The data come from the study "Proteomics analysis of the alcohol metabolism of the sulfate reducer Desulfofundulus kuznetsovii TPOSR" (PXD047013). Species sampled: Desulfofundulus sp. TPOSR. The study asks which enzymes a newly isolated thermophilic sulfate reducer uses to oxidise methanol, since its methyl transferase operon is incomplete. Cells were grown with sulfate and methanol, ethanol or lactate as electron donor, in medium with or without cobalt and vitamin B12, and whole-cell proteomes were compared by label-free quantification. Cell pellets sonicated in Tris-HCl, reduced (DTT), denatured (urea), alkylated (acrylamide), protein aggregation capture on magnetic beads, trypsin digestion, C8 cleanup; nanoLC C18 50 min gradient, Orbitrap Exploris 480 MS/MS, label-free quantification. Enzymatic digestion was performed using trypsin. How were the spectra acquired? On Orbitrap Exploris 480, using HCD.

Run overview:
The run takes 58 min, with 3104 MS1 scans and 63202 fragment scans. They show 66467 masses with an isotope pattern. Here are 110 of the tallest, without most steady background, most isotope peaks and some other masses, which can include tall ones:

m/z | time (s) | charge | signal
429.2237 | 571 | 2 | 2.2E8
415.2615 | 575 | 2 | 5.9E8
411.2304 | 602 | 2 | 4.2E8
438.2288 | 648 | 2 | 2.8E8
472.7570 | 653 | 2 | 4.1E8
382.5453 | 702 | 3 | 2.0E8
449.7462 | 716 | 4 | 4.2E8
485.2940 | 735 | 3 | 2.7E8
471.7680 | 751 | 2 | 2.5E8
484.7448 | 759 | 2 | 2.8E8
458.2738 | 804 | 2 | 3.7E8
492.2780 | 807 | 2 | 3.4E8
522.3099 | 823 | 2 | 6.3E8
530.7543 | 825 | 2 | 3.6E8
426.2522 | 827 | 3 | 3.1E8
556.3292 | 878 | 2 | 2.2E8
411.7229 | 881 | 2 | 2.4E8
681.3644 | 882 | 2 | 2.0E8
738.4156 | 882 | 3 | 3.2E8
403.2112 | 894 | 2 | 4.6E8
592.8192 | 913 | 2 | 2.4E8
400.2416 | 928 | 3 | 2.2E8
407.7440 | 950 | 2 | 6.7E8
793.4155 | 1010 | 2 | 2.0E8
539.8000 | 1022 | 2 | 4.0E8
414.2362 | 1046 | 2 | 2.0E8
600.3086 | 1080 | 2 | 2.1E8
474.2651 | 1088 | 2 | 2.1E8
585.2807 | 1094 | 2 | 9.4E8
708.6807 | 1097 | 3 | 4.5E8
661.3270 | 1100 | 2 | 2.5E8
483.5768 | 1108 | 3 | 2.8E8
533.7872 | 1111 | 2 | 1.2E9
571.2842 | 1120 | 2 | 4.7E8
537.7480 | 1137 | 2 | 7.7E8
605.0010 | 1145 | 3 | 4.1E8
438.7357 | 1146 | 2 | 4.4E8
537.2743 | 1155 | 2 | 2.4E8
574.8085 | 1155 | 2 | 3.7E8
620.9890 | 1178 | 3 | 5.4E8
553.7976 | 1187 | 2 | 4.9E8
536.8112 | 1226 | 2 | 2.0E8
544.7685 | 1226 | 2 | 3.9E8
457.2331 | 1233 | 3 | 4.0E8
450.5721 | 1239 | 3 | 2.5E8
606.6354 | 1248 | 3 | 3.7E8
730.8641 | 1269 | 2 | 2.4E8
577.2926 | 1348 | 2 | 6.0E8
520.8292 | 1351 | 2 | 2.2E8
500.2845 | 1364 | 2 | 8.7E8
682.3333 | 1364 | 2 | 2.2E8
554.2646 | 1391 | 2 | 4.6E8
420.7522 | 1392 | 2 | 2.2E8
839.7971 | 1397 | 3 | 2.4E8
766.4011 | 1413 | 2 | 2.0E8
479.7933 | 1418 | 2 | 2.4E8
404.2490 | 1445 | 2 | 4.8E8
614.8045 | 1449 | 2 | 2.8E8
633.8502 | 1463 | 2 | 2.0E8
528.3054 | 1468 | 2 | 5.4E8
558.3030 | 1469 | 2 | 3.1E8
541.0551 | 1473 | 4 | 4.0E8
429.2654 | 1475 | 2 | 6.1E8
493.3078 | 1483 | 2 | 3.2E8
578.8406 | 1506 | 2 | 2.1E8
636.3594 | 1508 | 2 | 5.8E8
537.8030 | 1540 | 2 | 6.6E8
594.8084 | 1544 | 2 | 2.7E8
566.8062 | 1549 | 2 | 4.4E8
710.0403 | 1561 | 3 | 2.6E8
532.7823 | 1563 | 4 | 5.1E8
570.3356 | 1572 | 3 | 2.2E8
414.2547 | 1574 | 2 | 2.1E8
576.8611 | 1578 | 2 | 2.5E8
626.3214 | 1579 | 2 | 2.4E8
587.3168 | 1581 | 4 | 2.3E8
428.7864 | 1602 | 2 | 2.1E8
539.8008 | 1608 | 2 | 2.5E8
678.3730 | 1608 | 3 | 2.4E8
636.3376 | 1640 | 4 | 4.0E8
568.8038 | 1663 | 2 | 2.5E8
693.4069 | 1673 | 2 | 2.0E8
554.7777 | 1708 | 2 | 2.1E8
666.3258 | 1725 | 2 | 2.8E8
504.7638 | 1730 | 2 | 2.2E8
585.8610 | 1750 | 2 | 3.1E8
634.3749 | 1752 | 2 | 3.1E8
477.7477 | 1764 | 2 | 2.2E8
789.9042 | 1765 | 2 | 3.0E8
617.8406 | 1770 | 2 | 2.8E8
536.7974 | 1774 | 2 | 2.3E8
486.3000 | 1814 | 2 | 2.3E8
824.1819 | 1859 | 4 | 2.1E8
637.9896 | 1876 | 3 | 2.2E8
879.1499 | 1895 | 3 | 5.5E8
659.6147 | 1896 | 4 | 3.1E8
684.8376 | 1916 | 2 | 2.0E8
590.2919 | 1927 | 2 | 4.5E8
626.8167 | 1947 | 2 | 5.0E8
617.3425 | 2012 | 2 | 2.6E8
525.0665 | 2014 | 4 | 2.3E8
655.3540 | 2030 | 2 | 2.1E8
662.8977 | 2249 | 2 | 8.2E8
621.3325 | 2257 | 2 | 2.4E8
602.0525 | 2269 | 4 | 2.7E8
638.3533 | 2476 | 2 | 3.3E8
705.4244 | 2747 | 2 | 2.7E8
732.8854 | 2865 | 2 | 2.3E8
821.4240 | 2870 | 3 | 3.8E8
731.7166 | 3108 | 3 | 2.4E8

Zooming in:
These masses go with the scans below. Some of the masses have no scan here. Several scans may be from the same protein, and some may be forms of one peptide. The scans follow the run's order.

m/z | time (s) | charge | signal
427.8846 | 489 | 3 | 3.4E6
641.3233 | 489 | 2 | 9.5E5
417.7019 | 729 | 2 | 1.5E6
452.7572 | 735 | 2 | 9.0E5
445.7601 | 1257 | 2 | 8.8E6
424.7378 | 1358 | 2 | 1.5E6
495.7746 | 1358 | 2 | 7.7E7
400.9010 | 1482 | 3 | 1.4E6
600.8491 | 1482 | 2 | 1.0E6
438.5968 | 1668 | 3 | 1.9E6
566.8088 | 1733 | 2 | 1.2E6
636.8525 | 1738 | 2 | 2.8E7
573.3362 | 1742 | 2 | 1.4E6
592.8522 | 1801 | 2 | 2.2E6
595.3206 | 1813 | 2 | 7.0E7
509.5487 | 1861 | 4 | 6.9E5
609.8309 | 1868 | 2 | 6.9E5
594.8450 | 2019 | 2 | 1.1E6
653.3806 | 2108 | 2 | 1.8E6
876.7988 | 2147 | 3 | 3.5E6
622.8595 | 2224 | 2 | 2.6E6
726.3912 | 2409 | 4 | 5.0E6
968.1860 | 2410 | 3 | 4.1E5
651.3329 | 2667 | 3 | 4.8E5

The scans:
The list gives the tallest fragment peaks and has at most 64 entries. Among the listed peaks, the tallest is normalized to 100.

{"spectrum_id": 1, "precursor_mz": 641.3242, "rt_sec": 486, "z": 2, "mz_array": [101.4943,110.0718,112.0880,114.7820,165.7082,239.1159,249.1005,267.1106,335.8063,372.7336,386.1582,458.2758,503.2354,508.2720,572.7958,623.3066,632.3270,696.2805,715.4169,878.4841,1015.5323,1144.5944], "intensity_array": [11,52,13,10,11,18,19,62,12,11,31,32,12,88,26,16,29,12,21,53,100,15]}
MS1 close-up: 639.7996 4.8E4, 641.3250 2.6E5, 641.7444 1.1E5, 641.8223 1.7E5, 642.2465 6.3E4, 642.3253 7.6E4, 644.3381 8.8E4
Peak identities: 110.0718 is immonium H; 112.0880 is immonium R-NH3; 239.1159 is a2; 249.1005 is b2-H2O; 267.1106 is b2; 386.1582 is b3-H2O; 458.2758 is y4; 508.2720 is y8++; 572.7958 is y9++; 632.3270 is precursor-H2O++; 696.2805 is b5; 715.4169 is y6; 878.4841 is y7; 1015.5323 is y8; 1144.5944 is y9
Sequence: HEHYEKPSVR [0.99]
Protein: Small ribosomal subunit protein bS21 (rpsU, A0A6N7IPY9, Desulfofundulus thermobenzoicus)

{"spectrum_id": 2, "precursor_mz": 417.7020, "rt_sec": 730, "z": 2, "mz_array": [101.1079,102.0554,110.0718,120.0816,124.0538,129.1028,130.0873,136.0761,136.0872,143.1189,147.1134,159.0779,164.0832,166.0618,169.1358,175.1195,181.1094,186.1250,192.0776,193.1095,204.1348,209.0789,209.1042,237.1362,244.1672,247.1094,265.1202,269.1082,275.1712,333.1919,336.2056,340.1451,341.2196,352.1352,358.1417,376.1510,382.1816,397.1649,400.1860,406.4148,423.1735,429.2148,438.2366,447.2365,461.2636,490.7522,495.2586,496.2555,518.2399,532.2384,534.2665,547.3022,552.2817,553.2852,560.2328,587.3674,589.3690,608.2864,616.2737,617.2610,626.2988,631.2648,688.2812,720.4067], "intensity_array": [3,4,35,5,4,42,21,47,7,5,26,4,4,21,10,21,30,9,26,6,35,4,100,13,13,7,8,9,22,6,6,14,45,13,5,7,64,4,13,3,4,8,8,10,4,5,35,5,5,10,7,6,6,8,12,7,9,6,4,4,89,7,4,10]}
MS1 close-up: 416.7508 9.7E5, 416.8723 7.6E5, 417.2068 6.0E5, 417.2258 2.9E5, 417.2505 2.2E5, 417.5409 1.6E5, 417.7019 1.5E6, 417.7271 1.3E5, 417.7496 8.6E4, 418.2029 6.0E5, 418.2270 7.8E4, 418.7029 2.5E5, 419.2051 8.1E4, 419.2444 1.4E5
Peak identities: 101.1079 is immonium K; 110.0718 is immonium H; 129.1028 is y1-H2O; 130.0873 is y1-NH3; 136.0761 is immonium Y; 147.1134 is y1; 181.1094 is a2; 186.1250 is y2-H2O; 204.1348 is y2; 209.1042 is b2; 269.1082 is internal HM; 275.1712 is y3; 340.1451 is b3; 352.1352 is internal MGY; 382.1816 is y7++; 397.1649 is b4; 423.1735 is internal MGYA; 438.2366 is y4; 495.2586 is y5; 532.2384 is a5; 560.2328 is b5; 626.2988 is y6; 631.2648 is b6
Sequence: AHMGYAGK [0.99]
Protein: Aspartate aminotransferase (SAMN02745219_03141, A0A1M6LFM0, Desulfofundulus thermosubterraneus)

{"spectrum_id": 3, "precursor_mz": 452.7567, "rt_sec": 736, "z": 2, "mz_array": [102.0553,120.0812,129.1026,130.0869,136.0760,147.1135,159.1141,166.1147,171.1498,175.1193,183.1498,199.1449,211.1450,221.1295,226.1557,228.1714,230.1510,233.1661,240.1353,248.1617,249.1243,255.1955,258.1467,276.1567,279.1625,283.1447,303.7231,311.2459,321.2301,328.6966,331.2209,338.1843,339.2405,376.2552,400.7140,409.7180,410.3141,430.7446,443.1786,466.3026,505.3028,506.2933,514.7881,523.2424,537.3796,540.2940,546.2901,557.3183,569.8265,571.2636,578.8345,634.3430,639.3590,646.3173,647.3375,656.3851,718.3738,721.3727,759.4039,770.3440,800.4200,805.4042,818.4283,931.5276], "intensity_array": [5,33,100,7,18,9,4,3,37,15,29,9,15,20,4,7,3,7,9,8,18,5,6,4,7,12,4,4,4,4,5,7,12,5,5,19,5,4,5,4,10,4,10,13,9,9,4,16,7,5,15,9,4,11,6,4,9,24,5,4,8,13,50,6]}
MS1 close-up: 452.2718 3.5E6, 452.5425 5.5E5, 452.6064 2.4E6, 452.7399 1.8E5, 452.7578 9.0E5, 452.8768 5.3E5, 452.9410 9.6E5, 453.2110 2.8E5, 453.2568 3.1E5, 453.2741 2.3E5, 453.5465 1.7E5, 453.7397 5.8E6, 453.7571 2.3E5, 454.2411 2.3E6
Peak identities: 102.0553 is immonium E; 120.0812 is immonium F; 175.1193 is y1; 221.1295 is a2; 249.1243 is b2; 279.1625 is y4++; 328.6966 is y5++; 331.2209 is y2; 540.2940 is y4-NH3; 557.3183 is y4; 639.3590 is y5-NH3; 656.3851 is y5
Sequence: TFVPERR [0.40]; else something else [0.60]
Protein: DUF4007 domain-containing protein (SAMN02745219_03190, A0A1M6LML5, Desulfofundulus thermosubterraneus), if the peptide is right

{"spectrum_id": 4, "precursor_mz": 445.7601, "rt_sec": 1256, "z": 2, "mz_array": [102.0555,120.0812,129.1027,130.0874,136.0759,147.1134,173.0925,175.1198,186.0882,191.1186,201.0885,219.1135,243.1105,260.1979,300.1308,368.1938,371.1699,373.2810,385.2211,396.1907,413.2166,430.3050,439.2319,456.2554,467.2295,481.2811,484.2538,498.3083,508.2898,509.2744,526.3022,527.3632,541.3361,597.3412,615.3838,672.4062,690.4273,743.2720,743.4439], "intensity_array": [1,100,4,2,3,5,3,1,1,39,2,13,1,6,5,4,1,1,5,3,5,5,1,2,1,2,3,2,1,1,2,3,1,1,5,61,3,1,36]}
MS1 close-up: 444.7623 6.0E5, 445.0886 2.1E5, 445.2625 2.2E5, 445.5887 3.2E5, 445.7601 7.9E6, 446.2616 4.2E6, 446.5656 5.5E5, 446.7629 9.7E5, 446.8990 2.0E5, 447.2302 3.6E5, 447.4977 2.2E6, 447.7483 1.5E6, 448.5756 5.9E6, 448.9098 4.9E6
Peak identities: 120.0812 is immonium F; 129.1027 is y1-H2O; 130.0874 is y1-NH3; 147.1134 is y1; 186.0882 is internal GQ; 191.1186 is a2; 219.1135 is b2; 243.1105 is internal GGQ; 260.1979 is y2; 300.1308 is internal GGQG; 373.2810 is y3; 430.3050 is y4; 541.3361 is y5-NH3; 615.3838 is y6; 672.4062 is y7; 743.4439 is y8
Sequence: FAGGQGILK [0.99]
Protein: Aspartate aminotransferase (SAMN02745219_03141, A0A1M6LFM0, Desulfofundulus thermosubterraneus)

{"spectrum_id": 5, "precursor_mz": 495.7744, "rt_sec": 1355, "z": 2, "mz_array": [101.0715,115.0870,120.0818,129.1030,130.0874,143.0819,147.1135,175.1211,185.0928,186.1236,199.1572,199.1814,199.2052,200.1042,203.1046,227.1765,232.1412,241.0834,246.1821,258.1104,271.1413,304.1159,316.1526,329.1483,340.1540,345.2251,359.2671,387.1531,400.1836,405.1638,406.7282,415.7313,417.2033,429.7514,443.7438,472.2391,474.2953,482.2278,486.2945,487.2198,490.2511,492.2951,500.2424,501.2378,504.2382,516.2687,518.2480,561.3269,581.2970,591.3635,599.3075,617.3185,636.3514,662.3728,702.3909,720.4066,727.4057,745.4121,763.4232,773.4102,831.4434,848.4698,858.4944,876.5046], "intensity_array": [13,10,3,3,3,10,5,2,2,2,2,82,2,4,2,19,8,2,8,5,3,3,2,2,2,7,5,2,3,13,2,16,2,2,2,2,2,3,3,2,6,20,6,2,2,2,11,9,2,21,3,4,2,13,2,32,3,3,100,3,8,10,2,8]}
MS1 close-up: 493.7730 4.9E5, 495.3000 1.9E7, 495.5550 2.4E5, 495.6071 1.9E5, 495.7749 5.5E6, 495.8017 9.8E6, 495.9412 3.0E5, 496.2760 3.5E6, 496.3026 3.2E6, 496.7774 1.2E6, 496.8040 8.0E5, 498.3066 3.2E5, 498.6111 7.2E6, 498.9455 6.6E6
Peak identities: 101.0715 is immonium Q; 115.0870 is a2; 120.0818 is immonium F; 143.0819 is b2; 175.1211 is y1; 232.1412 is y2; 271.1413 is b3; 329.1483 is internal AQE; 345.2251 is y3; 400.1836 is b4; 415.7313 is y7-H2O++; 482.2278 is b5-NH3; 492.2951 is y4; 591.3635 is y5; 702.3909 is y6-H2O; 720.4066 is y6; 831.4434 is y7-NH3; 848.4698 is y7
Sequence: AAQEVFLGR [0.99]
Protein: Aspartate aminotransferase (SAMN02745219_03141, A0A1M6LFM0, Desulfofundulus thermosubterraneus)
Another precursor seems to contribute: LITTSDIVK (2+), giving 147.1135 is y1; 227.1765 is b2; 246.1821 is y2; 359.2671 is y3; 474.2953 is y4; 561.3269 is y5; 662.3728 is y6; 763.4232 is y7; 876.5046 is y8

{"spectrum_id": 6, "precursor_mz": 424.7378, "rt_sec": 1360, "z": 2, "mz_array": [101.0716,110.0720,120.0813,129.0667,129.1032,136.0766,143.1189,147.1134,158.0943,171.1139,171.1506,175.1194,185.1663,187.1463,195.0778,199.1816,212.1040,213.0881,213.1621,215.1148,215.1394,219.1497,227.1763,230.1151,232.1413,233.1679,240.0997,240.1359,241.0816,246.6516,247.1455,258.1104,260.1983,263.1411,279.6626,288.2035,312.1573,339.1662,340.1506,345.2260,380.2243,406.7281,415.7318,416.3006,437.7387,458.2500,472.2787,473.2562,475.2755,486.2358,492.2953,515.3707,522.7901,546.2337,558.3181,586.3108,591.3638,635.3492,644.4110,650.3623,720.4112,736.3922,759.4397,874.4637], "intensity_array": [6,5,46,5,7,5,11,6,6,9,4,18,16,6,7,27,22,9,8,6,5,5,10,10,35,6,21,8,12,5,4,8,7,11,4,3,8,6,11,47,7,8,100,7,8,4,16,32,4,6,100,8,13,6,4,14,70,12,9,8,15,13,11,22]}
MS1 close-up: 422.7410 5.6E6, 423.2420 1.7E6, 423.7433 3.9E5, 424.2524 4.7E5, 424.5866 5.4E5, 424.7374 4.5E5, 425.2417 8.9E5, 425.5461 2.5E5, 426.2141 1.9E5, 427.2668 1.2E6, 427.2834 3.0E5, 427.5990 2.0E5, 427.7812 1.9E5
Relative to scan 5, this peptide measures about 142.07 Da lighter. The two peak together, so the shorter may have broken off the longer in the ion source. Recurring here: scan 5's y1, y2, y3, y4, y5 and y6. Moved by the same mass: scan 5's b4 to 258.1104 (b2 here).
Peak identities: 101.0716 is a1; 120.0813 is immonium F; 143.1189 is internal LG-CO; 158.0943 is y1-NH3; 171.1139 is internal LG; 175.1194 is y1; 215.1148 is y2-NH3; 219.1497 is internal VF-CO; 230.1151 is a2; 232.1413 is y2; 240.0997 is b2-H2O; 241.0816 is b2-NH3; 246.6516 is y4++; 247.1455 is internal VF; 258.1104 is b2; 339.1662 is b3-H2O; 340.1506 is b3-NH3; 345.2260 is y3; 415.7318 is precursor-H2O++; 486.2358 is b4-H2O; 492.2953 is y4; 591.3638 is y5; 720.4112 is y6
Sequence: QEVFLGR [0.99]
Protein: Aspartate aminotransferase (SAMN02745219_03141, A0A1M6LFM0, Desulfofundulus thermosubterraneus)

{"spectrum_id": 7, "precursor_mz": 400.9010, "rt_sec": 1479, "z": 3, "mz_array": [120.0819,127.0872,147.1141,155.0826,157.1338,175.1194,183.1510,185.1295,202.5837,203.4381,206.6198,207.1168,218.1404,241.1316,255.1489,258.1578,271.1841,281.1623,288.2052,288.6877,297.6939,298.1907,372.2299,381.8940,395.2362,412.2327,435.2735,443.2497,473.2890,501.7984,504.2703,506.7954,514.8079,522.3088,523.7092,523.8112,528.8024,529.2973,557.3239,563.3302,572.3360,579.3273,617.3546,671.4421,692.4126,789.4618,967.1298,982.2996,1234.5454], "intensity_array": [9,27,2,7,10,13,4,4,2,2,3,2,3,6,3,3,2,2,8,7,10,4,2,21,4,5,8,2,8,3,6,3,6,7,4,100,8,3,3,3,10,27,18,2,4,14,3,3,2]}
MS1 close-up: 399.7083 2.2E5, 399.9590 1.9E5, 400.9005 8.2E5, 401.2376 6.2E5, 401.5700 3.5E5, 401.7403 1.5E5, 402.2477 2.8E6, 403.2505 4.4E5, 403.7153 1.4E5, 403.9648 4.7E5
Peak identities: 120.0819 is immonium F; 127.0872 is a2; 155.0826 is b2; 175.1194 is y1; 206.6198 is b4++; 218.1404 is y3++; 255.1489 is b5++; 258.1578 is internal TR; 281.1623 is y5-H2O++; 288.2052 is y2; 381.8940 is y10+++; 395.2362 is y7++; 412.2327 is b4; 435.2735 is y3; 473.2890 is y8++; 514.8079 is y9-H2O++; 522.3088 is y4; 523.8112 is y9++; 563.3302 is y10-H2O++; 572.3360 is y10++; 579.3273 is y5; 692.4126 is y6; 789.4618 is y7
Sequence: GPTRPLGSFLR [0.99]
Protein: Indole-3-glycerol phosphate synthase (trpC, A0A1M6HGS7, Desulfofundulus thermosubterraneus)

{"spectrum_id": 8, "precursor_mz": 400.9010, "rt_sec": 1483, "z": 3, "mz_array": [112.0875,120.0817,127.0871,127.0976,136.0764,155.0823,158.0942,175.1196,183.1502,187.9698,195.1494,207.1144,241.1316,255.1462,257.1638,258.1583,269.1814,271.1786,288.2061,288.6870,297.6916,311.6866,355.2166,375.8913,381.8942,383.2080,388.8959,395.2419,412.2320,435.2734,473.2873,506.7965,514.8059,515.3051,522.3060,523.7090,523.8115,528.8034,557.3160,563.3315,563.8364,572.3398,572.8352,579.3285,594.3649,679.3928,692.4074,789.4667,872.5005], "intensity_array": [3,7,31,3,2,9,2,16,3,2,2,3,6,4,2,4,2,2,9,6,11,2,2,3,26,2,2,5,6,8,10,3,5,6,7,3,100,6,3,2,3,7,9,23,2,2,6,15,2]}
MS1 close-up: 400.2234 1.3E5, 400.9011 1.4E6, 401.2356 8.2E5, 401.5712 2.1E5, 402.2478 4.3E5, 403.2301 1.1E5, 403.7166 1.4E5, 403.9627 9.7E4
Same precursor as scan 7 and at about the same time. Shared peaks include that scan's y4, y5, y6, y7, y8++, y9++, y10++ and y10+++.
Peak identities: 112.0875 is immonium R-NH3; 120.0817 is immonium F; 127.0871 is a2; 155.0823 is b2; 158.0942 is y1-NH3; 175.1196 is y1; 255.1462 is b5++; 258.1583 is internal TR; 271.1786 is y2-NH3; 288.2061 is y2; 311.6866 is b6++; 381.8942 is y10+++; 412.2320 is b4; 435.2734 is y3; 473.2873 is y8++; 514.8059 is y9-H2O++; 515.3051 is y9-H2O++ 13C; 522.3060 is y4; 523.8115 is y9++; 563.3315 is y10-H2O++; 572.3398 is y10++; 579.3285 is y5; 679.3928 is b7; 692.4074 is y6; 789.4667 is y7
Sequence: GPTRPLGSFLR [0.99]
Protein: Indole-3-glycerol phosphate synthase (trpC, A0A1M6HGS7, Desulfofundulus thermosubterraneus)

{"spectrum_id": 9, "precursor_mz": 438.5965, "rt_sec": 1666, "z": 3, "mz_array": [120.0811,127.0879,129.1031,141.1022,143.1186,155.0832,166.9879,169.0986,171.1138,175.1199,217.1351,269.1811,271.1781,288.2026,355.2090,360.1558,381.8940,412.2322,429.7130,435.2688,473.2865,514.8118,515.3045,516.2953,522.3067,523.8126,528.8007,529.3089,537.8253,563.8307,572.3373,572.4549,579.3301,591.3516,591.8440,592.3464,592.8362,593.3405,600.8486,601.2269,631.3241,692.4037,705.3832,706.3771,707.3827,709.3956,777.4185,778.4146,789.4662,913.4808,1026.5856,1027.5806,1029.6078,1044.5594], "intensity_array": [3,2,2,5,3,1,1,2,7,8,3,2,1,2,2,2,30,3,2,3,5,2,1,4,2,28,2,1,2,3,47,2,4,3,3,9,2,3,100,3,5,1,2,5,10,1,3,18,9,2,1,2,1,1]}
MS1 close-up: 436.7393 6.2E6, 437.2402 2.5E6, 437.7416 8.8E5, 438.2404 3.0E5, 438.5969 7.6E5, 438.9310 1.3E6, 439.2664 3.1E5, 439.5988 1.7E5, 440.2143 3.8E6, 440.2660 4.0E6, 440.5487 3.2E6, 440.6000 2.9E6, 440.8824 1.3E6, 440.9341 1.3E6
Compared with scan 7, this peptide measures about 113.09 Da heavier. Recurring here: scan 7's y4, y5, y6, y7, y8++, y9++, y10++ and y10+++.
Peak identities: 120.0811 is immonium F; 127.0879 is internal GP-CO; 143.1186 is a2; 155.0832 is internal GP; 171.1138 is b2; 175.1199 is y1; 271.1781 is y2-NH3; 288.2026 is y2; 355.2090 is internal PTR; 381.8940 is y10+++; 412.2322 is internal GPTR; 435.2688 is y3; 473.2865 is y8++; 514.8118 is y9-H2O++; 515.3045 is y9-NH3++; 522.3067 is y4; 523.8126 is y9++; 563.8307 is y10-NH3++; 572.3373 is y10++; 579.3301 is y5; 591.8440 is y11-H2O++; 600.8486 is y11++; 692.4037 is y6; 789.4662 is y7; 1026.5856 is b10; 1027.5806 is b10 13C
Sequence: LGPTRPLGSFLR [0.99]
Protein: Indole-3-glycerol phosphate synthase (trpC, A0A1M6HGS7, Desulfofundulus thermosubterraneus)

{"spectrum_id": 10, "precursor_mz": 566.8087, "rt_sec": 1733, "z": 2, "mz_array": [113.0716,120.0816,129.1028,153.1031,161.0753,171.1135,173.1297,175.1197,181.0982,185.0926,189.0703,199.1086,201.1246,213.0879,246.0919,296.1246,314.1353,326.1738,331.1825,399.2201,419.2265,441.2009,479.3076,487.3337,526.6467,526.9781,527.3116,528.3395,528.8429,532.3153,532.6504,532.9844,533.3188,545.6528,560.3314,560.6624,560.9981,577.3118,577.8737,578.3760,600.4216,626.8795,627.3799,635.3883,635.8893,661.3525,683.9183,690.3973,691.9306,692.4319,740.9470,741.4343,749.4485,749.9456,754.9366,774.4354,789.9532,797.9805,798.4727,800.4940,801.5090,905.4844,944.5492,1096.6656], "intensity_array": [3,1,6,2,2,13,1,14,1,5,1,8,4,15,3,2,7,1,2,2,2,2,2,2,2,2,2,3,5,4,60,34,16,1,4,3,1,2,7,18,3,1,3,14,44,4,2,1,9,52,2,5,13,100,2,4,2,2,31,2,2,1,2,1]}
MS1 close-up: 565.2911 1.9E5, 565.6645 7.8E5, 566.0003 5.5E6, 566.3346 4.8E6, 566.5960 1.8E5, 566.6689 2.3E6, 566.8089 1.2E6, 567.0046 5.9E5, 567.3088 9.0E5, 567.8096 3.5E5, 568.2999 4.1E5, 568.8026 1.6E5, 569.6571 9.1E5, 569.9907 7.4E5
Peak identities: 129.1028 is y1-H2O; 161.0753 is a2; 189.0703 is b2; 246.0919 is b3; 331.1825 is y6++; 419.2265 is y4; 532.3153 is y5; 661.3525 is y6; 774.4354 is y7; 944.5492 is y9
Sequence: GMGLIEIASNK [0.90]
Protein: DUF4007 domain-containing protein (SAMN02745219_03190, A0A1M6LML5, Desulfofundulus thermosubterraneus)

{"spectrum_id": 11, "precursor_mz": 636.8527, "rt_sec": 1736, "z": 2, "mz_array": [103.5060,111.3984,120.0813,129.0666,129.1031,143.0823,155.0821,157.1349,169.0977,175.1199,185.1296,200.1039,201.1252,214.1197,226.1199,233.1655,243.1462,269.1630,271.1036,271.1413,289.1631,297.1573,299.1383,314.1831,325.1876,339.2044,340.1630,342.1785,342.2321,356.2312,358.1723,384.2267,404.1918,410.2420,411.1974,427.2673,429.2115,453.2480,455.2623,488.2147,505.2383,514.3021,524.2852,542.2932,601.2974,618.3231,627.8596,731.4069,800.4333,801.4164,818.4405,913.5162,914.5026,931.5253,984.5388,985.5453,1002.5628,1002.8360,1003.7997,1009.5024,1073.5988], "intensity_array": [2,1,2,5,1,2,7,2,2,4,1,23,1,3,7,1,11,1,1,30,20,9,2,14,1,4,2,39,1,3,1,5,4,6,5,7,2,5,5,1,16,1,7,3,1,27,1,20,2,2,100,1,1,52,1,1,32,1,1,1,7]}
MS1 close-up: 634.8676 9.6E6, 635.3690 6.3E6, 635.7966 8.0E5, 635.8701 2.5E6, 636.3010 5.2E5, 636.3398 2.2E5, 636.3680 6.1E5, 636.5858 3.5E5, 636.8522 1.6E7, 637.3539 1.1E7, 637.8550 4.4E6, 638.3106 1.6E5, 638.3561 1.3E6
Peak identities: 129.0666 is b2; 143.0823 is internal AA; 157.1349 is internal AI-CO; 175.1199 is y1; 185.1296 is internal AI; 200.1039 is b3; 201.1252 is internal IS; 214.1197 is internal AAA; 243.1462 is a4; 271.1413 is b4; 289.1631 is y2; 314.1831 is a5; 342.1785 is b5; 404.1918 is y3; 427.2673 is a6; 455.2623 is b6; 488.2147 is y4-NH3; 505.2383 is y4; 514.3021 is a7; 524.2852 is b7-H2O; 542.2932 is b7; 601.2974 is y5-NH3; 618.3231 is y5; 731.4069 is y6; 800.4333 is y7-H2O; 801.4164 is y7-NH3; 818.4405 is y7; 913.5162 is y8-H2O; 914.5026 is y8-NH3; 931.5253 is y8; 984.5388 is b11; 1002.5628 is y9; 1073.5988 is y10
Sequence: AGAAAISILTDNR [0.99]
Protein: Indole-3-glycerol phosphate synthase (trpC, A0A1M6HGS7, Desulfofundulus thermosubterraneus)

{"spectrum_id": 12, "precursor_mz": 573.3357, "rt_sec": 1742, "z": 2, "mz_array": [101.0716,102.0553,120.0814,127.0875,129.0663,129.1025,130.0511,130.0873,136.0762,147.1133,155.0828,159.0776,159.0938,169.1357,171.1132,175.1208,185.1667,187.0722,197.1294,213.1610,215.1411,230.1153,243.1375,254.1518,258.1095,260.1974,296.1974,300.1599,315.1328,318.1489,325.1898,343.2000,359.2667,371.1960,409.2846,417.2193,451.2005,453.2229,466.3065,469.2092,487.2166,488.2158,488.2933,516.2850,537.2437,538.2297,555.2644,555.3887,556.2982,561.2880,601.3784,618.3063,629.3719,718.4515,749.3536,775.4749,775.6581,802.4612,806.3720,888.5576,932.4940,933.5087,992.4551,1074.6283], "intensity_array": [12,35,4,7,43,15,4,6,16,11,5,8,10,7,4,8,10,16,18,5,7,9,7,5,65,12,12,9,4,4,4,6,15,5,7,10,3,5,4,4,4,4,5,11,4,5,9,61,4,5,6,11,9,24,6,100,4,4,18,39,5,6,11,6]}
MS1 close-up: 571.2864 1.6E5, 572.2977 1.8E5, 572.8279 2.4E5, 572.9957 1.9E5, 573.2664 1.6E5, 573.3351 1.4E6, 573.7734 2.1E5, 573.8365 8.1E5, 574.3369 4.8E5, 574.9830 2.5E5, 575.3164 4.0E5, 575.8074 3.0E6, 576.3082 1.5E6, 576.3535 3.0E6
Peak identities: 101.0716 is a2; 102.0553 is immonium E; 129.0663 is b2; 129.1025 is y1-H2O; 130.0873 is y1-NH3; 136.0762 is immonium Y; 147.1133 is y1; 159.0776 is internal GE-CO; 169.1357 is internal PV-CO; 171.1132 is internal LG; 185.1667 is internal VL-CO; 187.0722 is internal GE; 197.1294 is internal PV; 213.1610 is internal VL; 230.1153 is a3; 258.1095 is b3; 260.1974 is y2; 296.1974 is internal PVV; 318.1489 is internal GYP; 343.2000 is a4; 359.2667 is y3; 371.1960 is b4; 409.2846 is internal PVVL; 555.3887 is y5; 718.4515 is y6; 775.4749 is y7; 888.5576 is y8; 1074.6283 is y10
Sequence: AGELGYPVVLK [0.99]
Protein: Acetyl-CoA synthetase (GFC01_09700, A0A6N7IR65, Desulfofundulus thermobenzoicus) (or a close relative)

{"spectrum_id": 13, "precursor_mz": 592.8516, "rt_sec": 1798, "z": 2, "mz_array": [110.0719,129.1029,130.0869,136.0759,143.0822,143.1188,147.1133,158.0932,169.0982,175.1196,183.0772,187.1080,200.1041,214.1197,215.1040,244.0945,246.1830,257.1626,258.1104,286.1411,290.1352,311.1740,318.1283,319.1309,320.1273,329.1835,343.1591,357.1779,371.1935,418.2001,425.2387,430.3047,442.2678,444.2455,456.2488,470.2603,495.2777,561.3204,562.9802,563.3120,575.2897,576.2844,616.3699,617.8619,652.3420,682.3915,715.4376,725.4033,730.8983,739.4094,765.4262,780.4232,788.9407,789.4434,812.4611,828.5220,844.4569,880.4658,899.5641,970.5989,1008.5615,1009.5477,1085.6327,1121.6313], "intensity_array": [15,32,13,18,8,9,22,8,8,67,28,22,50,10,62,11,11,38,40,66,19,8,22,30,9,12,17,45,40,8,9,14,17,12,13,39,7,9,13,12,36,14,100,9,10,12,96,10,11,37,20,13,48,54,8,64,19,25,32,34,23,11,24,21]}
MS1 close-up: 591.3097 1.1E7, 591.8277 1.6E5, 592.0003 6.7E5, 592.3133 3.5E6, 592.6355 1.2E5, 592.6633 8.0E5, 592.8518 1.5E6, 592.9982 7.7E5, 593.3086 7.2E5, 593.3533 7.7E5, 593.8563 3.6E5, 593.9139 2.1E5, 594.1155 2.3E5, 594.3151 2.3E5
Peak identities: 129.1029 is y1-H2O; 130.0869 is y1-NH3; 147.1133 is y1; 187.1080 is a2; 215.1040 is b2; 246.1830 is y2; 258.1104 is internal DAA; 286.1411 is b3; 329.1835 is a4; 357.1779 is b4; 371.1935 is internal DAAL; 430.3047 is y4; 442.2678 is a5; 470.2603 is b5; 616.3699 is y6; 715.4376 is y7; 828.5220 is y8; 899.5641 is y9; 970.5989 is y10; 1085.6327 is y11
Sequence: VDAALVGEALVK [0.99]
Protein: Indole-3-glycerol phosphate synthase (trpC, A0A1M6HGS7, Desulfofundulus thermosubterraneus)

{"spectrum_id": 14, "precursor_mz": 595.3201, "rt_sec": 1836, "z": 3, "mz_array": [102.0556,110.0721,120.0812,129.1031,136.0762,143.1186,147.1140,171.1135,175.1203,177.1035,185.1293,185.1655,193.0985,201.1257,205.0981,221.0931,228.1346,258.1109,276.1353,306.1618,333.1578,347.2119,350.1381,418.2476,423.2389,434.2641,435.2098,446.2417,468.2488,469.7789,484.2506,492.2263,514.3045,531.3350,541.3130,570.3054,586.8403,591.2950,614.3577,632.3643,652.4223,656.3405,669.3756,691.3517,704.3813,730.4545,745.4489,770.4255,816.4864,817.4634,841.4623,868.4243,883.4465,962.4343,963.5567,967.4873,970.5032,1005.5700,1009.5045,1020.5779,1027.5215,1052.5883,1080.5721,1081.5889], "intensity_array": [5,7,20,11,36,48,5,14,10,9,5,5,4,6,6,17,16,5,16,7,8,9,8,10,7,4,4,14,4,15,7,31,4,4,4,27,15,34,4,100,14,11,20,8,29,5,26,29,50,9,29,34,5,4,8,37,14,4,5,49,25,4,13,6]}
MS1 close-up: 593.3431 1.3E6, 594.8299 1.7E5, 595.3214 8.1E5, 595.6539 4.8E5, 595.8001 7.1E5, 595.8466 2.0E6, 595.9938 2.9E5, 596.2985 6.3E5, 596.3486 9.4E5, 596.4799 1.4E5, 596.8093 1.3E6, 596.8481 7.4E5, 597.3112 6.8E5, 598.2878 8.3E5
Peak identities: 102.0556 is immonium E; 175.1203 is y1; 306.1618 is y2; 435.2098 is y3; 484.2506 is b9++; 492.2263 is y4; 541.3130 is b5; 591.2950 is y5; 656.3405 is b6; 704.3813 is y6; 817.4634 is y7; 868.4243 is b8; 967.4873 is b9; 1080.5721 is b10
Sequence: AALREDPDVILVGEMR [0.99]
Protein: PilT/PilU family type 4a pilus ATPase (GFC01_07595, A0A6N7IQ07, Desulfofundulus thermobenzoicus)

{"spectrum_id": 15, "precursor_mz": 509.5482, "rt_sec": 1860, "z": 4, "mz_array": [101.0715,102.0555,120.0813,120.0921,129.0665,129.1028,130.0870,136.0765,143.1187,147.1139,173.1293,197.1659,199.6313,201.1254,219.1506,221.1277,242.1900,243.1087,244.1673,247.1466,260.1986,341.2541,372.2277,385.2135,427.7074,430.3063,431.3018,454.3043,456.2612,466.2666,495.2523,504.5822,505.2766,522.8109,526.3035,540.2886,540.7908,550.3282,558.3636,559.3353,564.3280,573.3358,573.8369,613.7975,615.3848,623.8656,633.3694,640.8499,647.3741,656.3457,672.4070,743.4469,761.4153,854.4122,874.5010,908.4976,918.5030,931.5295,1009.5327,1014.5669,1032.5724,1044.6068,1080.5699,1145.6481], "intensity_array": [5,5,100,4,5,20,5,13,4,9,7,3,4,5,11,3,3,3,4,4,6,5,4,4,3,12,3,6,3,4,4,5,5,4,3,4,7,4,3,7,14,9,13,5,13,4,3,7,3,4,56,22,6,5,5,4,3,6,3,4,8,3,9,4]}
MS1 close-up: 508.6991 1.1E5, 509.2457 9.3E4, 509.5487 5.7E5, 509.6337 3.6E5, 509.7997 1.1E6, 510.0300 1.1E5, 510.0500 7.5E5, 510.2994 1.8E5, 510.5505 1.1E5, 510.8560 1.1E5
Compared with scan 4, this peptide measures about 1144.66 Da heavier. Recurring here: that scan's y1, y2, y4, y6, y7 and y8.
Peak identities: 101.0715 is immonium Q; 102.0555 is immonium E; 120.0813 is immonium F; 129.0665 is internal AG; 129.1028 is y1-H2O; 130.0870 is y1-NH3; 147.1139 is y1; 243.1087 is internal GGQ; 260.1986 is y2; 341.2541 is b3; 372.2277 is y8++; 430.3063 is y4; 466.2666 is b8++; 522.8109 is b9++; 558.3636 is y5; 564.3280 is b10-H2O++; 573.3358 is b10++; 615.3848 is y6; 672.4070 is y7; 743.4469 is y8; 874.5010 is b7; 931.5295 is b8; 1044.6068 is b9; 1145.6481 is b10
Sequence: KVLKEEFGITFAGGQGILK [0.99]
Protein: Aspartate aminotransferase (SAMN02745219_03141, A0A1M6LFM0, Desulfofundulus thermosubterraneus)

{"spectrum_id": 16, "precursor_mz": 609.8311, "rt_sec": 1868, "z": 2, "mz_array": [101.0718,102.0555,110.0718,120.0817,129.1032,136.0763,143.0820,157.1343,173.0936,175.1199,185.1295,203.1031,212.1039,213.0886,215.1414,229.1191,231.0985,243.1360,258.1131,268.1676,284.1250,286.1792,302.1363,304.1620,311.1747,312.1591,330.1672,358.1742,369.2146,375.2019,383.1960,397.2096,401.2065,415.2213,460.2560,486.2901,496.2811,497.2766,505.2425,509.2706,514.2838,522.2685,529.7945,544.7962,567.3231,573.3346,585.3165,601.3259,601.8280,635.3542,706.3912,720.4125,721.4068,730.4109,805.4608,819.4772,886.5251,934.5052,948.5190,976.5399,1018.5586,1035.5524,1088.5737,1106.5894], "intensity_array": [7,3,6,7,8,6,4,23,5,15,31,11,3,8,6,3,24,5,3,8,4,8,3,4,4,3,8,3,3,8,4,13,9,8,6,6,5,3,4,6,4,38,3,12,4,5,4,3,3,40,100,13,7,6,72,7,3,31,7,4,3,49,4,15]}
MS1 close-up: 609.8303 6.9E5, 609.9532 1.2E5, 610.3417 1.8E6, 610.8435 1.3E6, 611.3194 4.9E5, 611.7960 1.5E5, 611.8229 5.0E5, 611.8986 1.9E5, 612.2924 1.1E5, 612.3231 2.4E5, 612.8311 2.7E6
Compared with scan 5, the neutral mass is about 228.11 Da heavier. Recurring here: that scan's b2. Shifted by that mass: that scan's y2 to 460.2560 (y4 here), y3 to 573.3346 (y5 here), y4 to 720.4125 (y6 here), y5 to 819.4772 (y7 here), y6 to 948.5190 (y8 here).
Peak identities: 101.0718 is immonium Q; 102.0555 is immonium E; 120.0817 is immonium F; 143.0820 is b2; 229.1191 is y2-H2O; 460.2560 is y4; 529.7945 is y9-H2O++; 573.3346 is y5; 601.3259 is precursor-NH3++; 601.8280 is precursor-NH3++ 13C; 720.4125 is y6; 819.4772 is y7; 948.5190 is y8
Sequence: AAQEVFLGRDL [0.85]; else something else [0.15]
Protein: Aspartate aminotransferase (SAMN02745219_03141, A0A1M6LFM0, Desulfofundulus thermosubterraneus)
Another precursor seems to contribute: LATEVAIFAER (2+), giving 175.1199 is y1; 185.1295 is b2; 286.1792 is b3; 304.1620 is y2; 375.2019 is y3; 415.2213 is b4; 522.2685 is y4; 635.3542 is y5; 706.3912 is y6; 805.4608 is y7; 934.5052 is y8; 1035.5524 is y9; 1106.5894 is y10

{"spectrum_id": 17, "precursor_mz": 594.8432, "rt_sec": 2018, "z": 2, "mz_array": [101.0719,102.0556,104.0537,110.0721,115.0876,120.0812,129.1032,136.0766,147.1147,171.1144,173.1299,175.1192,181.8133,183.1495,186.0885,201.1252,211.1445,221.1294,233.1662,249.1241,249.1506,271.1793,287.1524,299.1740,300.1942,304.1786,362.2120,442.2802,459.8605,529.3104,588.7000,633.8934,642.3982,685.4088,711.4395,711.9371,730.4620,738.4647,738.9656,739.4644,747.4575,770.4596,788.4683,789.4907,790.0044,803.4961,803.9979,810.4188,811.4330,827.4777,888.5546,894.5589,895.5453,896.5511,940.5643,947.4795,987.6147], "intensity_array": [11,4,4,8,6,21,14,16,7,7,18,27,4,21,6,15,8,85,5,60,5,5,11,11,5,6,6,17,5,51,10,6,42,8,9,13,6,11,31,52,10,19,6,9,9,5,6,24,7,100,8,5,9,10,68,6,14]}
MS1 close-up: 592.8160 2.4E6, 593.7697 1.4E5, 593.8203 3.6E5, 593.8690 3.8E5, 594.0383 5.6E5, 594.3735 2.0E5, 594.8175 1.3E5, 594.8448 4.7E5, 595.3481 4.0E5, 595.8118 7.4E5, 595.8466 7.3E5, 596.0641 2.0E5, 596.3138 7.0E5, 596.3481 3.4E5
Peak identities: 101.0719 is immonium Q; 120.0812 is immonium F; 171.1144 is internal LG; 173.1299 is internal IS-CO; 175.1192 is y1; 183.1495 is internal PL-CO; 186.0885 is internal GQ; 201.1252 is internal IS; 211.1445 is internal PL; 221.1294 is a2; 249.1241 is b2; 299.1740 is internal LGQ; 362.2120 is b3; 442.2802 is y4; 529.3104 is y5; 642.3982 is y6; 770.4596 is y7; 827.4777 is y8; 940.5643 is y9
Sequence: TFLGQISPLGR [0.99]
Protein: Lipid II isoglutaminyl synthase (glutamine-hydrolyzing) subunit GatD (gatD, A0A1M6MGD1, Desulfofundulus thermosubterraneus)

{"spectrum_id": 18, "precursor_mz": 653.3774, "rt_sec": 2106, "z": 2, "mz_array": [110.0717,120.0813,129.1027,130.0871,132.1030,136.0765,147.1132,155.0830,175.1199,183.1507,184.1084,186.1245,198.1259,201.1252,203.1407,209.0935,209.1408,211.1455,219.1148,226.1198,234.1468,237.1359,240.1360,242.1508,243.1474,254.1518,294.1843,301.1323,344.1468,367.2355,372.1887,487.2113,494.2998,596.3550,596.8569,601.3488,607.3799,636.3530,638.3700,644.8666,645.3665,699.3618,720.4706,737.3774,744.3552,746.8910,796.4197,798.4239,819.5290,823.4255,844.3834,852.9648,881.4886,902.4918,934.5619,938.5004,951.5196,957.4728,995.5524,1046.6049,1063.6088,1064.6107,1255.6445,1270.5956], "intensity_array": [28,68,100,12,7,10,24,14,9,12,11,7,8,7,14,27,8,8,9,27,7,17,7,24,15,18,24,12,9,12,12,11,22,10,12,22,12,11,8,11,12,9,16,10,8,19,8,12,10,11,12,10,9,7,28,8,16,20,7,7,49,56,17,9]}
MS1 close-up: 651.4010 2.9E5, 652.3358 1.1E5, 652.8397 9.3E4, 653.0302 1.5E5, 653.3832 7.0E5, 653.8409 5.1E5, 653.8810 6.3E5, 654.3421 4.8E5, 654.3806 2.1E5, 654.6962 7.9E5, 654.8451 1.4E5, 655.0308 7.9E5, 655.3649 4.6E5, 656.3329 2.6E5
Peak identities: 120.0813 is immonium F; 129.1027 is y1-H2O; 130.0871 is y1-NH3; 147.1132 is y1; 226.1198 is b2-NH3; 243.1474 is b2; 294.1843 is y2; 344.1468 is internal EDV; 372.1887 is b3; 487.2113 is b4; 494.2998 is y4; 596.3550 is y10++; 596.8569 is y10++ 13C; 607.3799 is y5; 644.8666 is precursor-NH3++; 645.3665 is precursor-NH3++ 13C; 699.3618 is b6; 720.4706 is y6; 819.5290 is y7; 881.4886 is b8-H2O; 934.5619 is y8; 995.5524 is b9-NH3; 1063.6088 is y9; 1064.6107 is y9 13C
Sequence: NKEDVLISLFK [0.99]
Protein: Transcriptional regulator, TetR family (SAMN02745219_01815, A0A1M6GSI6, Desulfofundulus thermosubterraneus)

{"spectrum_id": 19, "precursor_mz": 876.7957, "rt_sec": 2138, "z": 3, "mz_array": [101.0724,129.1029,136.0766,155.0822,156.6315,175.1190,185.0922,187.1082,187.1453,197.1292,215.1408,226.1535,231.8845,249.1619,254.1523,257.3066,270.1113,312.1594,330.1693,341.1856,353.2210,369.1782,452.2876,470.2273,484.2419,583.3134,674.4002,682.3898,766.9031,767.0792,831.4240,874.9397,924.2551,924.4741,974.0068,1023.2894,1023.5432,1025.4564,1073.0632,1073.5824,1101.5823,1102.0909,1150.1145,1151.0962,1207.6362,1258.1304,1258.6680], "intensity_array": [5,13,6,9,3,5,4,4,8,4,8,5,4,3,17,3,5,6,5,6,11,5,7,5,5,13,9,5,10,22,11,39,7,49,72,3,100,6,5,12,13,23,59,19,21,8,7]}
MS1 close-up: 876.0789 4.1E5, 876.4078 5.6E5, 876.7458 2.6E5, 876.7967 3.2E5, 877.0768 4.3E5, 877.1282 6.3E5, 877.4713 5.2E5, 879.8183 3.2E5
Peak identities: 155.0822 is internal PG; 175.1190 is y1; 187.1082 is internal VS; 187.1453 is a2; 197.1292 is b2-H2O; 215.1408 is b2; 254.1523 is internal PGV; 270.1113 is internal DPG; 312.1594 is b3-H2O; 330.1693 is b3; 353.2210 is internal PGVV; 369.1782 is internal DPGV; 452.2876 is internal PGVVV; 484.2419 is b5; 583.3134 is b6; 674.4002 is y6; 682.3898 is b7; 766.9031 is y14++; 767.0792 is y22+++; 831.4240 is y15++; 874.9397 is y16++; 924.4741 is y17++; 974.0068 is y18++; 1023.5432 is y19++; 1073.0632 is y20++; 1101.5823 is y21++; 1102.0909 is y21++ 13C; 1150.1145 is y22++; 1207.6362 is y23++
Sequence: ITDPGVVVVSESGINSREDMLALAR [0.99]
Protein: Indole-3-glycerol phosphate synthase (trpC, A0A1M6HGS7, Desulfofundulus thermosubterraneus)

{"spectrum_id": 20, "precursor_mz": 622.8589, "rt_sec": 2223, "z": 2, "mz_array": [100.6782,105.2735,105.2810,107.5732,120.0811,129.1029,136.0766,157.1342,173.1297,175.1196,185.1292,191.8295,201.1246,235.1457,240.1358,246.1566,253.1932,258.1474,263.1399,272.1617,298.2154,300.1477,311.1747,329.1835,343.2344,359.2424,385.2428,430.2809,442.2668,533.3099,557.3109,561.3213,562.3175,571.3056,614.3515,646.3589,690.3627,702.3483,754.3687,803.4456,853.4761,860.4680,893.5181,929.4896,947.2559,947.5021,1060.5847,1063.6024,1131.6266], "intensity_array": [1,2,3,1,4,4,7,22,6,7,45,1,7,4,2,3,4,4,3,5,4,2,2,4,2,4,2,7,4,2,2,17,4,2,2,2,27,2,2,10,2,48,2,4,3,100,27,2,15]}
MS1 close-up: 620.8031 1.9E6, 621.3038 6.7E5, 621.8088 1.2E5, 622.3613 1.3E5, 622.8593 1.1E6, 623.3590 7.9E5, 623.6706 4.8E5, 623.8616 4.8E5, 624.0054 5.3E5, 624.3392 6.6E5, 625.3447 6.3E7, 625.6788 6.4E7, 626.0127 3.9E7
Peak identities: 157.1342 is a2; 173.1297 is internal IS-CO; 175.1196 is y1; 185.1292 is b2; 201.1246 is internal IS; 240.1358 is internal ISG-H2O; 246.1566 is y2; 258.1474 is internal ISG; 272.1617 is internal AIS; 298.2154 is b3; 329.1835 is internal AISG; 359.2424 is y3; 385.2428 is b4; 430.2809 is y4; 442.2668 is b5; 557.3109 is y11-H2O++; 561.3213 is y5; 614.3515 is precursor-NH3++; 690.3627 is y6; 803.4456 is y7; 860.4680 is y8; 929.4896 is y9-H2O; 947.5021 is y9; 1060.5847 is y10; 1131.6266 is y11
Sequence: IAISGLEMALAR [0.99]
Protein: Aspartate aminotransferase (SAMN02745219_03141, A0A1M6LFM0, Desulfofundulus thermosubterraneus)

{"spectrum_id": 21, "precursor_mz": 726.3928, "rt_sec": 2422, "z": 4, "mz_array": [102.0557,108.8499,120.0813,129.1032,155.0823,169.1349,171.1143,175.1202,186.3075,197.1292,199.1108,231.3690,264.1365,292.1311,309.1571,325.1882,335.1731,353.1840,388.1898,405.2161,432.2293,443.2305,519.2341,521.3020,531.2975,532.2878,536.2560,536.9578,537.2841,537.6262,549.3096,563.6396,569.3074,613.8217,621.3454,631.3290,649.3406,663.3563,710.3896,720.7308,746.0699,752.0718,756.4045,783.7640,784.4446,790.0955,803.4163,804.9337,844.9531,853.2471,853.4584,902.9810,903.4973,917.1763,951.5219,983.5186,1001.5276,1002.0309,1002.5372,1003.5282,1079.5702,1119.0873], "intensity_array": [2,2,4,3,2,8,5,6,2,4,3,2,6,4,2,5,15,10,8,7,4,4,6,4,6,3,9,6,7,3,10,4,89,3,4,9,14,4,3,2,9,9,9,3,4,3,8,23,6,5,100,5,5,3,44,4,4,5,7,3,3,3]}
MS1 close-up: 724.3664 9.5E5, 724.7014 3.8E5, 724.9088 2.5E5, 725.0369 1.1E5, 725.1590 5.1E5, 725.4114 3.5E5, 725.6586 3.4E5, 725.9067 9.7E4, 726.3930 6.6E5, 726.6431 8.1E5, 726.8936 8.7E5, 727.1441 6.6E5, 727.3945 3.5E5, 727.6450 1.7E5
Peak identities: 155.0823 is internal PG; 169.1349 is internal PV-CO; 171.1143 is internal VA; 175.1202 is y1; 197.1292 is internal PV; 199.1108 is internal PT; 264.1365 is a2; 292.1311 is b2; 353.1840 is internal PGPT; 388.1898 is b3-NH3; 405.2161 is b3; 519.2341 is b4-NH3; 536.2560 is b4; 536.9578 is y15+++; 549.3096 is internal PGPTPV; 569.3074 is y16+++; 613.8217 is y11++; 621.3454 is a5; 631.3290 is b5-H2O; 649.3406 is b5; 663.3563 is y12++; 710.3896 is y6; 752.0718 is y22+++; 756.4045 is y14++; 803.4163 is b7; 804.9337 is y15++; 844.9531 is y16-NH3++; 853.4584 is y16++; 902.9810 is y17++; 951.5219 is y18++; 983.5186 is b9-H2O; 1001.5276 is b9; 1002.0309 is y19++; 1002.5372 is y19++ 13C; 1119.0873 is y22-NH3++
Sequence: QYLMIPGPTPVPPSVVAAMSRPMIGHR [0.99]
Protein: Aspartate aminotransferase (SAMN02745219_03141, A0A1M6LFM0, Desulfofundulus thermosubterraneus)

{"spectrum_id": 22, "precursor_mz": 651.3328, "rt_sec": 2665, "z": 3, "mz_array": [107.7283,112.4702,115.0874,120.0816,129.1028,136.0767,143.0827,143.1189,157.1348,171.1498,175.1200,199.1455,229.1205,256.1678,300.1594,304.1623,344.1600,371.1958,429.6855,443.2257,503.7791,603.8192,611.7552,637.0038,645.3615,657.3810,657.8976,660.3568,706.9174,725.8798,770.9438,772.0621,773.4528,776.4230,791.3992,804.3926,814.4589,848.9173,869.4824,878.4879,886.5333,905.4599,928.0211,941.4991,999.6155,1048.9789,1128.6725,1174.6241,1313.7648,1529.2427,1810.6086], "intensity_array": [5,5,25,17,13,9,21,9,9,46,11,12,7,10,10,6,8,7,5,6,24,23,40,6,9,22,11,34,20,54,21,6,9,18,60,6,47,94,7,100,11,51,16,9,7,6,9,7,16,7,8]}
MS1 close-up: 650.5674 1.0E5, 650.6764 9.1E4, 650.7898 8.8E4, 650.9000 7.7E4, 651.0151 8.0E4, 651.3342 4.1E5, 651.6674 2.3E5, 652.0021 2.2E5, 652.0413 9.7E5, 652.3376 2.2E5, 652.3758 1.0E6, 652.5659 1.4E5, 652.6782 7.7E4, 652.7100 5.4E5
Peak identities: 115.0874 is a2; 136.0767 is immonium Y; 143.0827 is b2; 175.1200 is y1; 229.1205 is internal LD; 256.1678 is b3; 300.1594 is internal ALD; 371.1958 is b4; 503.7791 is y8++; 603.8192 is y10++; 660.3568 is y11++; 725.8798 is y12++; 791.3992 is y13++; 848.9173 is y14++; 905.4599 is y15++
Sequence: AALDMMLAEGLENVYRR [0.99]
Protein: Aspartate aminotransferase (SAMN02745219_03141, A0A1M6LFM0, Desulfofundulus thermosubterraneus)

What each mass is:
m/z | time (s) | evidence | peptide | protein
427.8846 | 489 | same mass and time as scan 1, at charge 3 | HEHYEKPSVR | rpsU
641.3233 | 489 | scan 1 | HEHYEKPSVR | rpsU
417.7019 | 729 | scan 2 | AHMGYAGK | Aspartate aminotransferase (A0A1M6LFM0)
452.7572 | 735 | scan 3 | TFVPERR (only a guess) | DUF4007 domain-containing protein (A0A1M6LML5), if the peptide is right
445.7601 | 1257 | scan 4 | FAGGQGILK | Aspartate aminotransferase (A0A1M6LFM0)
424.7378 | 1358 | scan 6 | QEVFLGR | Aspartate aminotransferase (A0A1M6LFM0)
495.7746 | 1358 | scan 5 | AAQEVFLGR | Aspartate aminotransferase (A0A1M6LFM0)
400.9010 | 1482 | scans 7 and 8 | GPTRPLGSFLR | trpC
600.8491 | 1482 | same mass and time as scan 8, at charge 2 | GPTRPLGSFLR | trpC
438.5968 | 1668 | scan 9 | LGPTRPLGSFLR | trpC
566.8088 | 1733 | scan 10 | GMGLIEIASNK | DUF4007 domain-containing protein (A0A1M6LML5)
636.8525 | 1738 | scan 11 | AGAAAISILTDNR | trpC
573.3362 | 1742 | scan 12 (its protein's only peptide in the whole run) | AGELGYPVVLK | Acetyl-CoA synthetase (A0A6N7IR65) (or a close relative) (rests on one peptide)
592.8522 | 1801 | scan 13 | VDAALVGEALVK | trpC
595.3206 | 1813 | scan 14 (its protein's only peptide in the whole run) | AALREDPDVILVGEMR | PilT/PilU family type 4a pilus ATPase (A0A6N7IQ07) (rests on one peptide)
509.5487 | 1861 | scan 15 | KVLKEEFGITFAGGQGILK | Aspartate aminotransferase (A0A1M6LFM0)
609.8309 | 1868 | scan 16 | AAQEVFLGRDL | Aspartate aminotransferase (A0A1M6LFM0)
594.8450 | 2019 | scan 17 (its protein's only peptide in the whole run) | TFLGQISPLGR | gatD (rests on one peptide)
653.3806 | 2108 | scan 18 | NKEDVLISLFK | Transcriptional regulator, TetR family (A0A1M6GSI6)
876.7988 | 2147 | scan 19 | ITDPGVVVVSESGINSREDMLALAR | trpC
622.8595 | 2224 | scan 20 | IAISGLEMALAR | Aspartate aminotransferase (A0A1M6LFM0)
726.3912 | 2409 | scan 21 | QYLMIPGPTPVPPSVVAAMSRPMIGHR | Aspartate aminotransferase (A0A1M6LFM0)
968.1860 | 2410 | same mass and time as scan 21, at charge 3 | QYLMIPGPTPVPPSVVAAMSRPMIGHR | Aspartate aminotransferase (A0A1M6LFM0)
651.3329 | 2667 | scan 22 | AALDMMLAEGLENVYRR | Aspartate aminotransferase (A0A1M6LFM0)

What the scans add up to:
- Scans 2, 4, 5, 6, 15, 16, 20, 21 and 22: 9 peptides of Aspartate aminotransferase (SAMN02745219_03141, A0A1M6LFM0, Desulfofundulus thermosubterraneus). These scans cover residues 5-31, 250-266, 312-330, 337-344, 349-360 and 373-383 of its 383 residues.
- Scans 7, 8, 9, 11, 13 and 19: 5 peptides of Indole-3-glycerol phosphate synthase (trpC, A0A1M6HGS7, Desulfofundulus thermosubterraneus). These scans cover residues 33-44, 81-93, 207-231 and 234-245 of its 264 residues.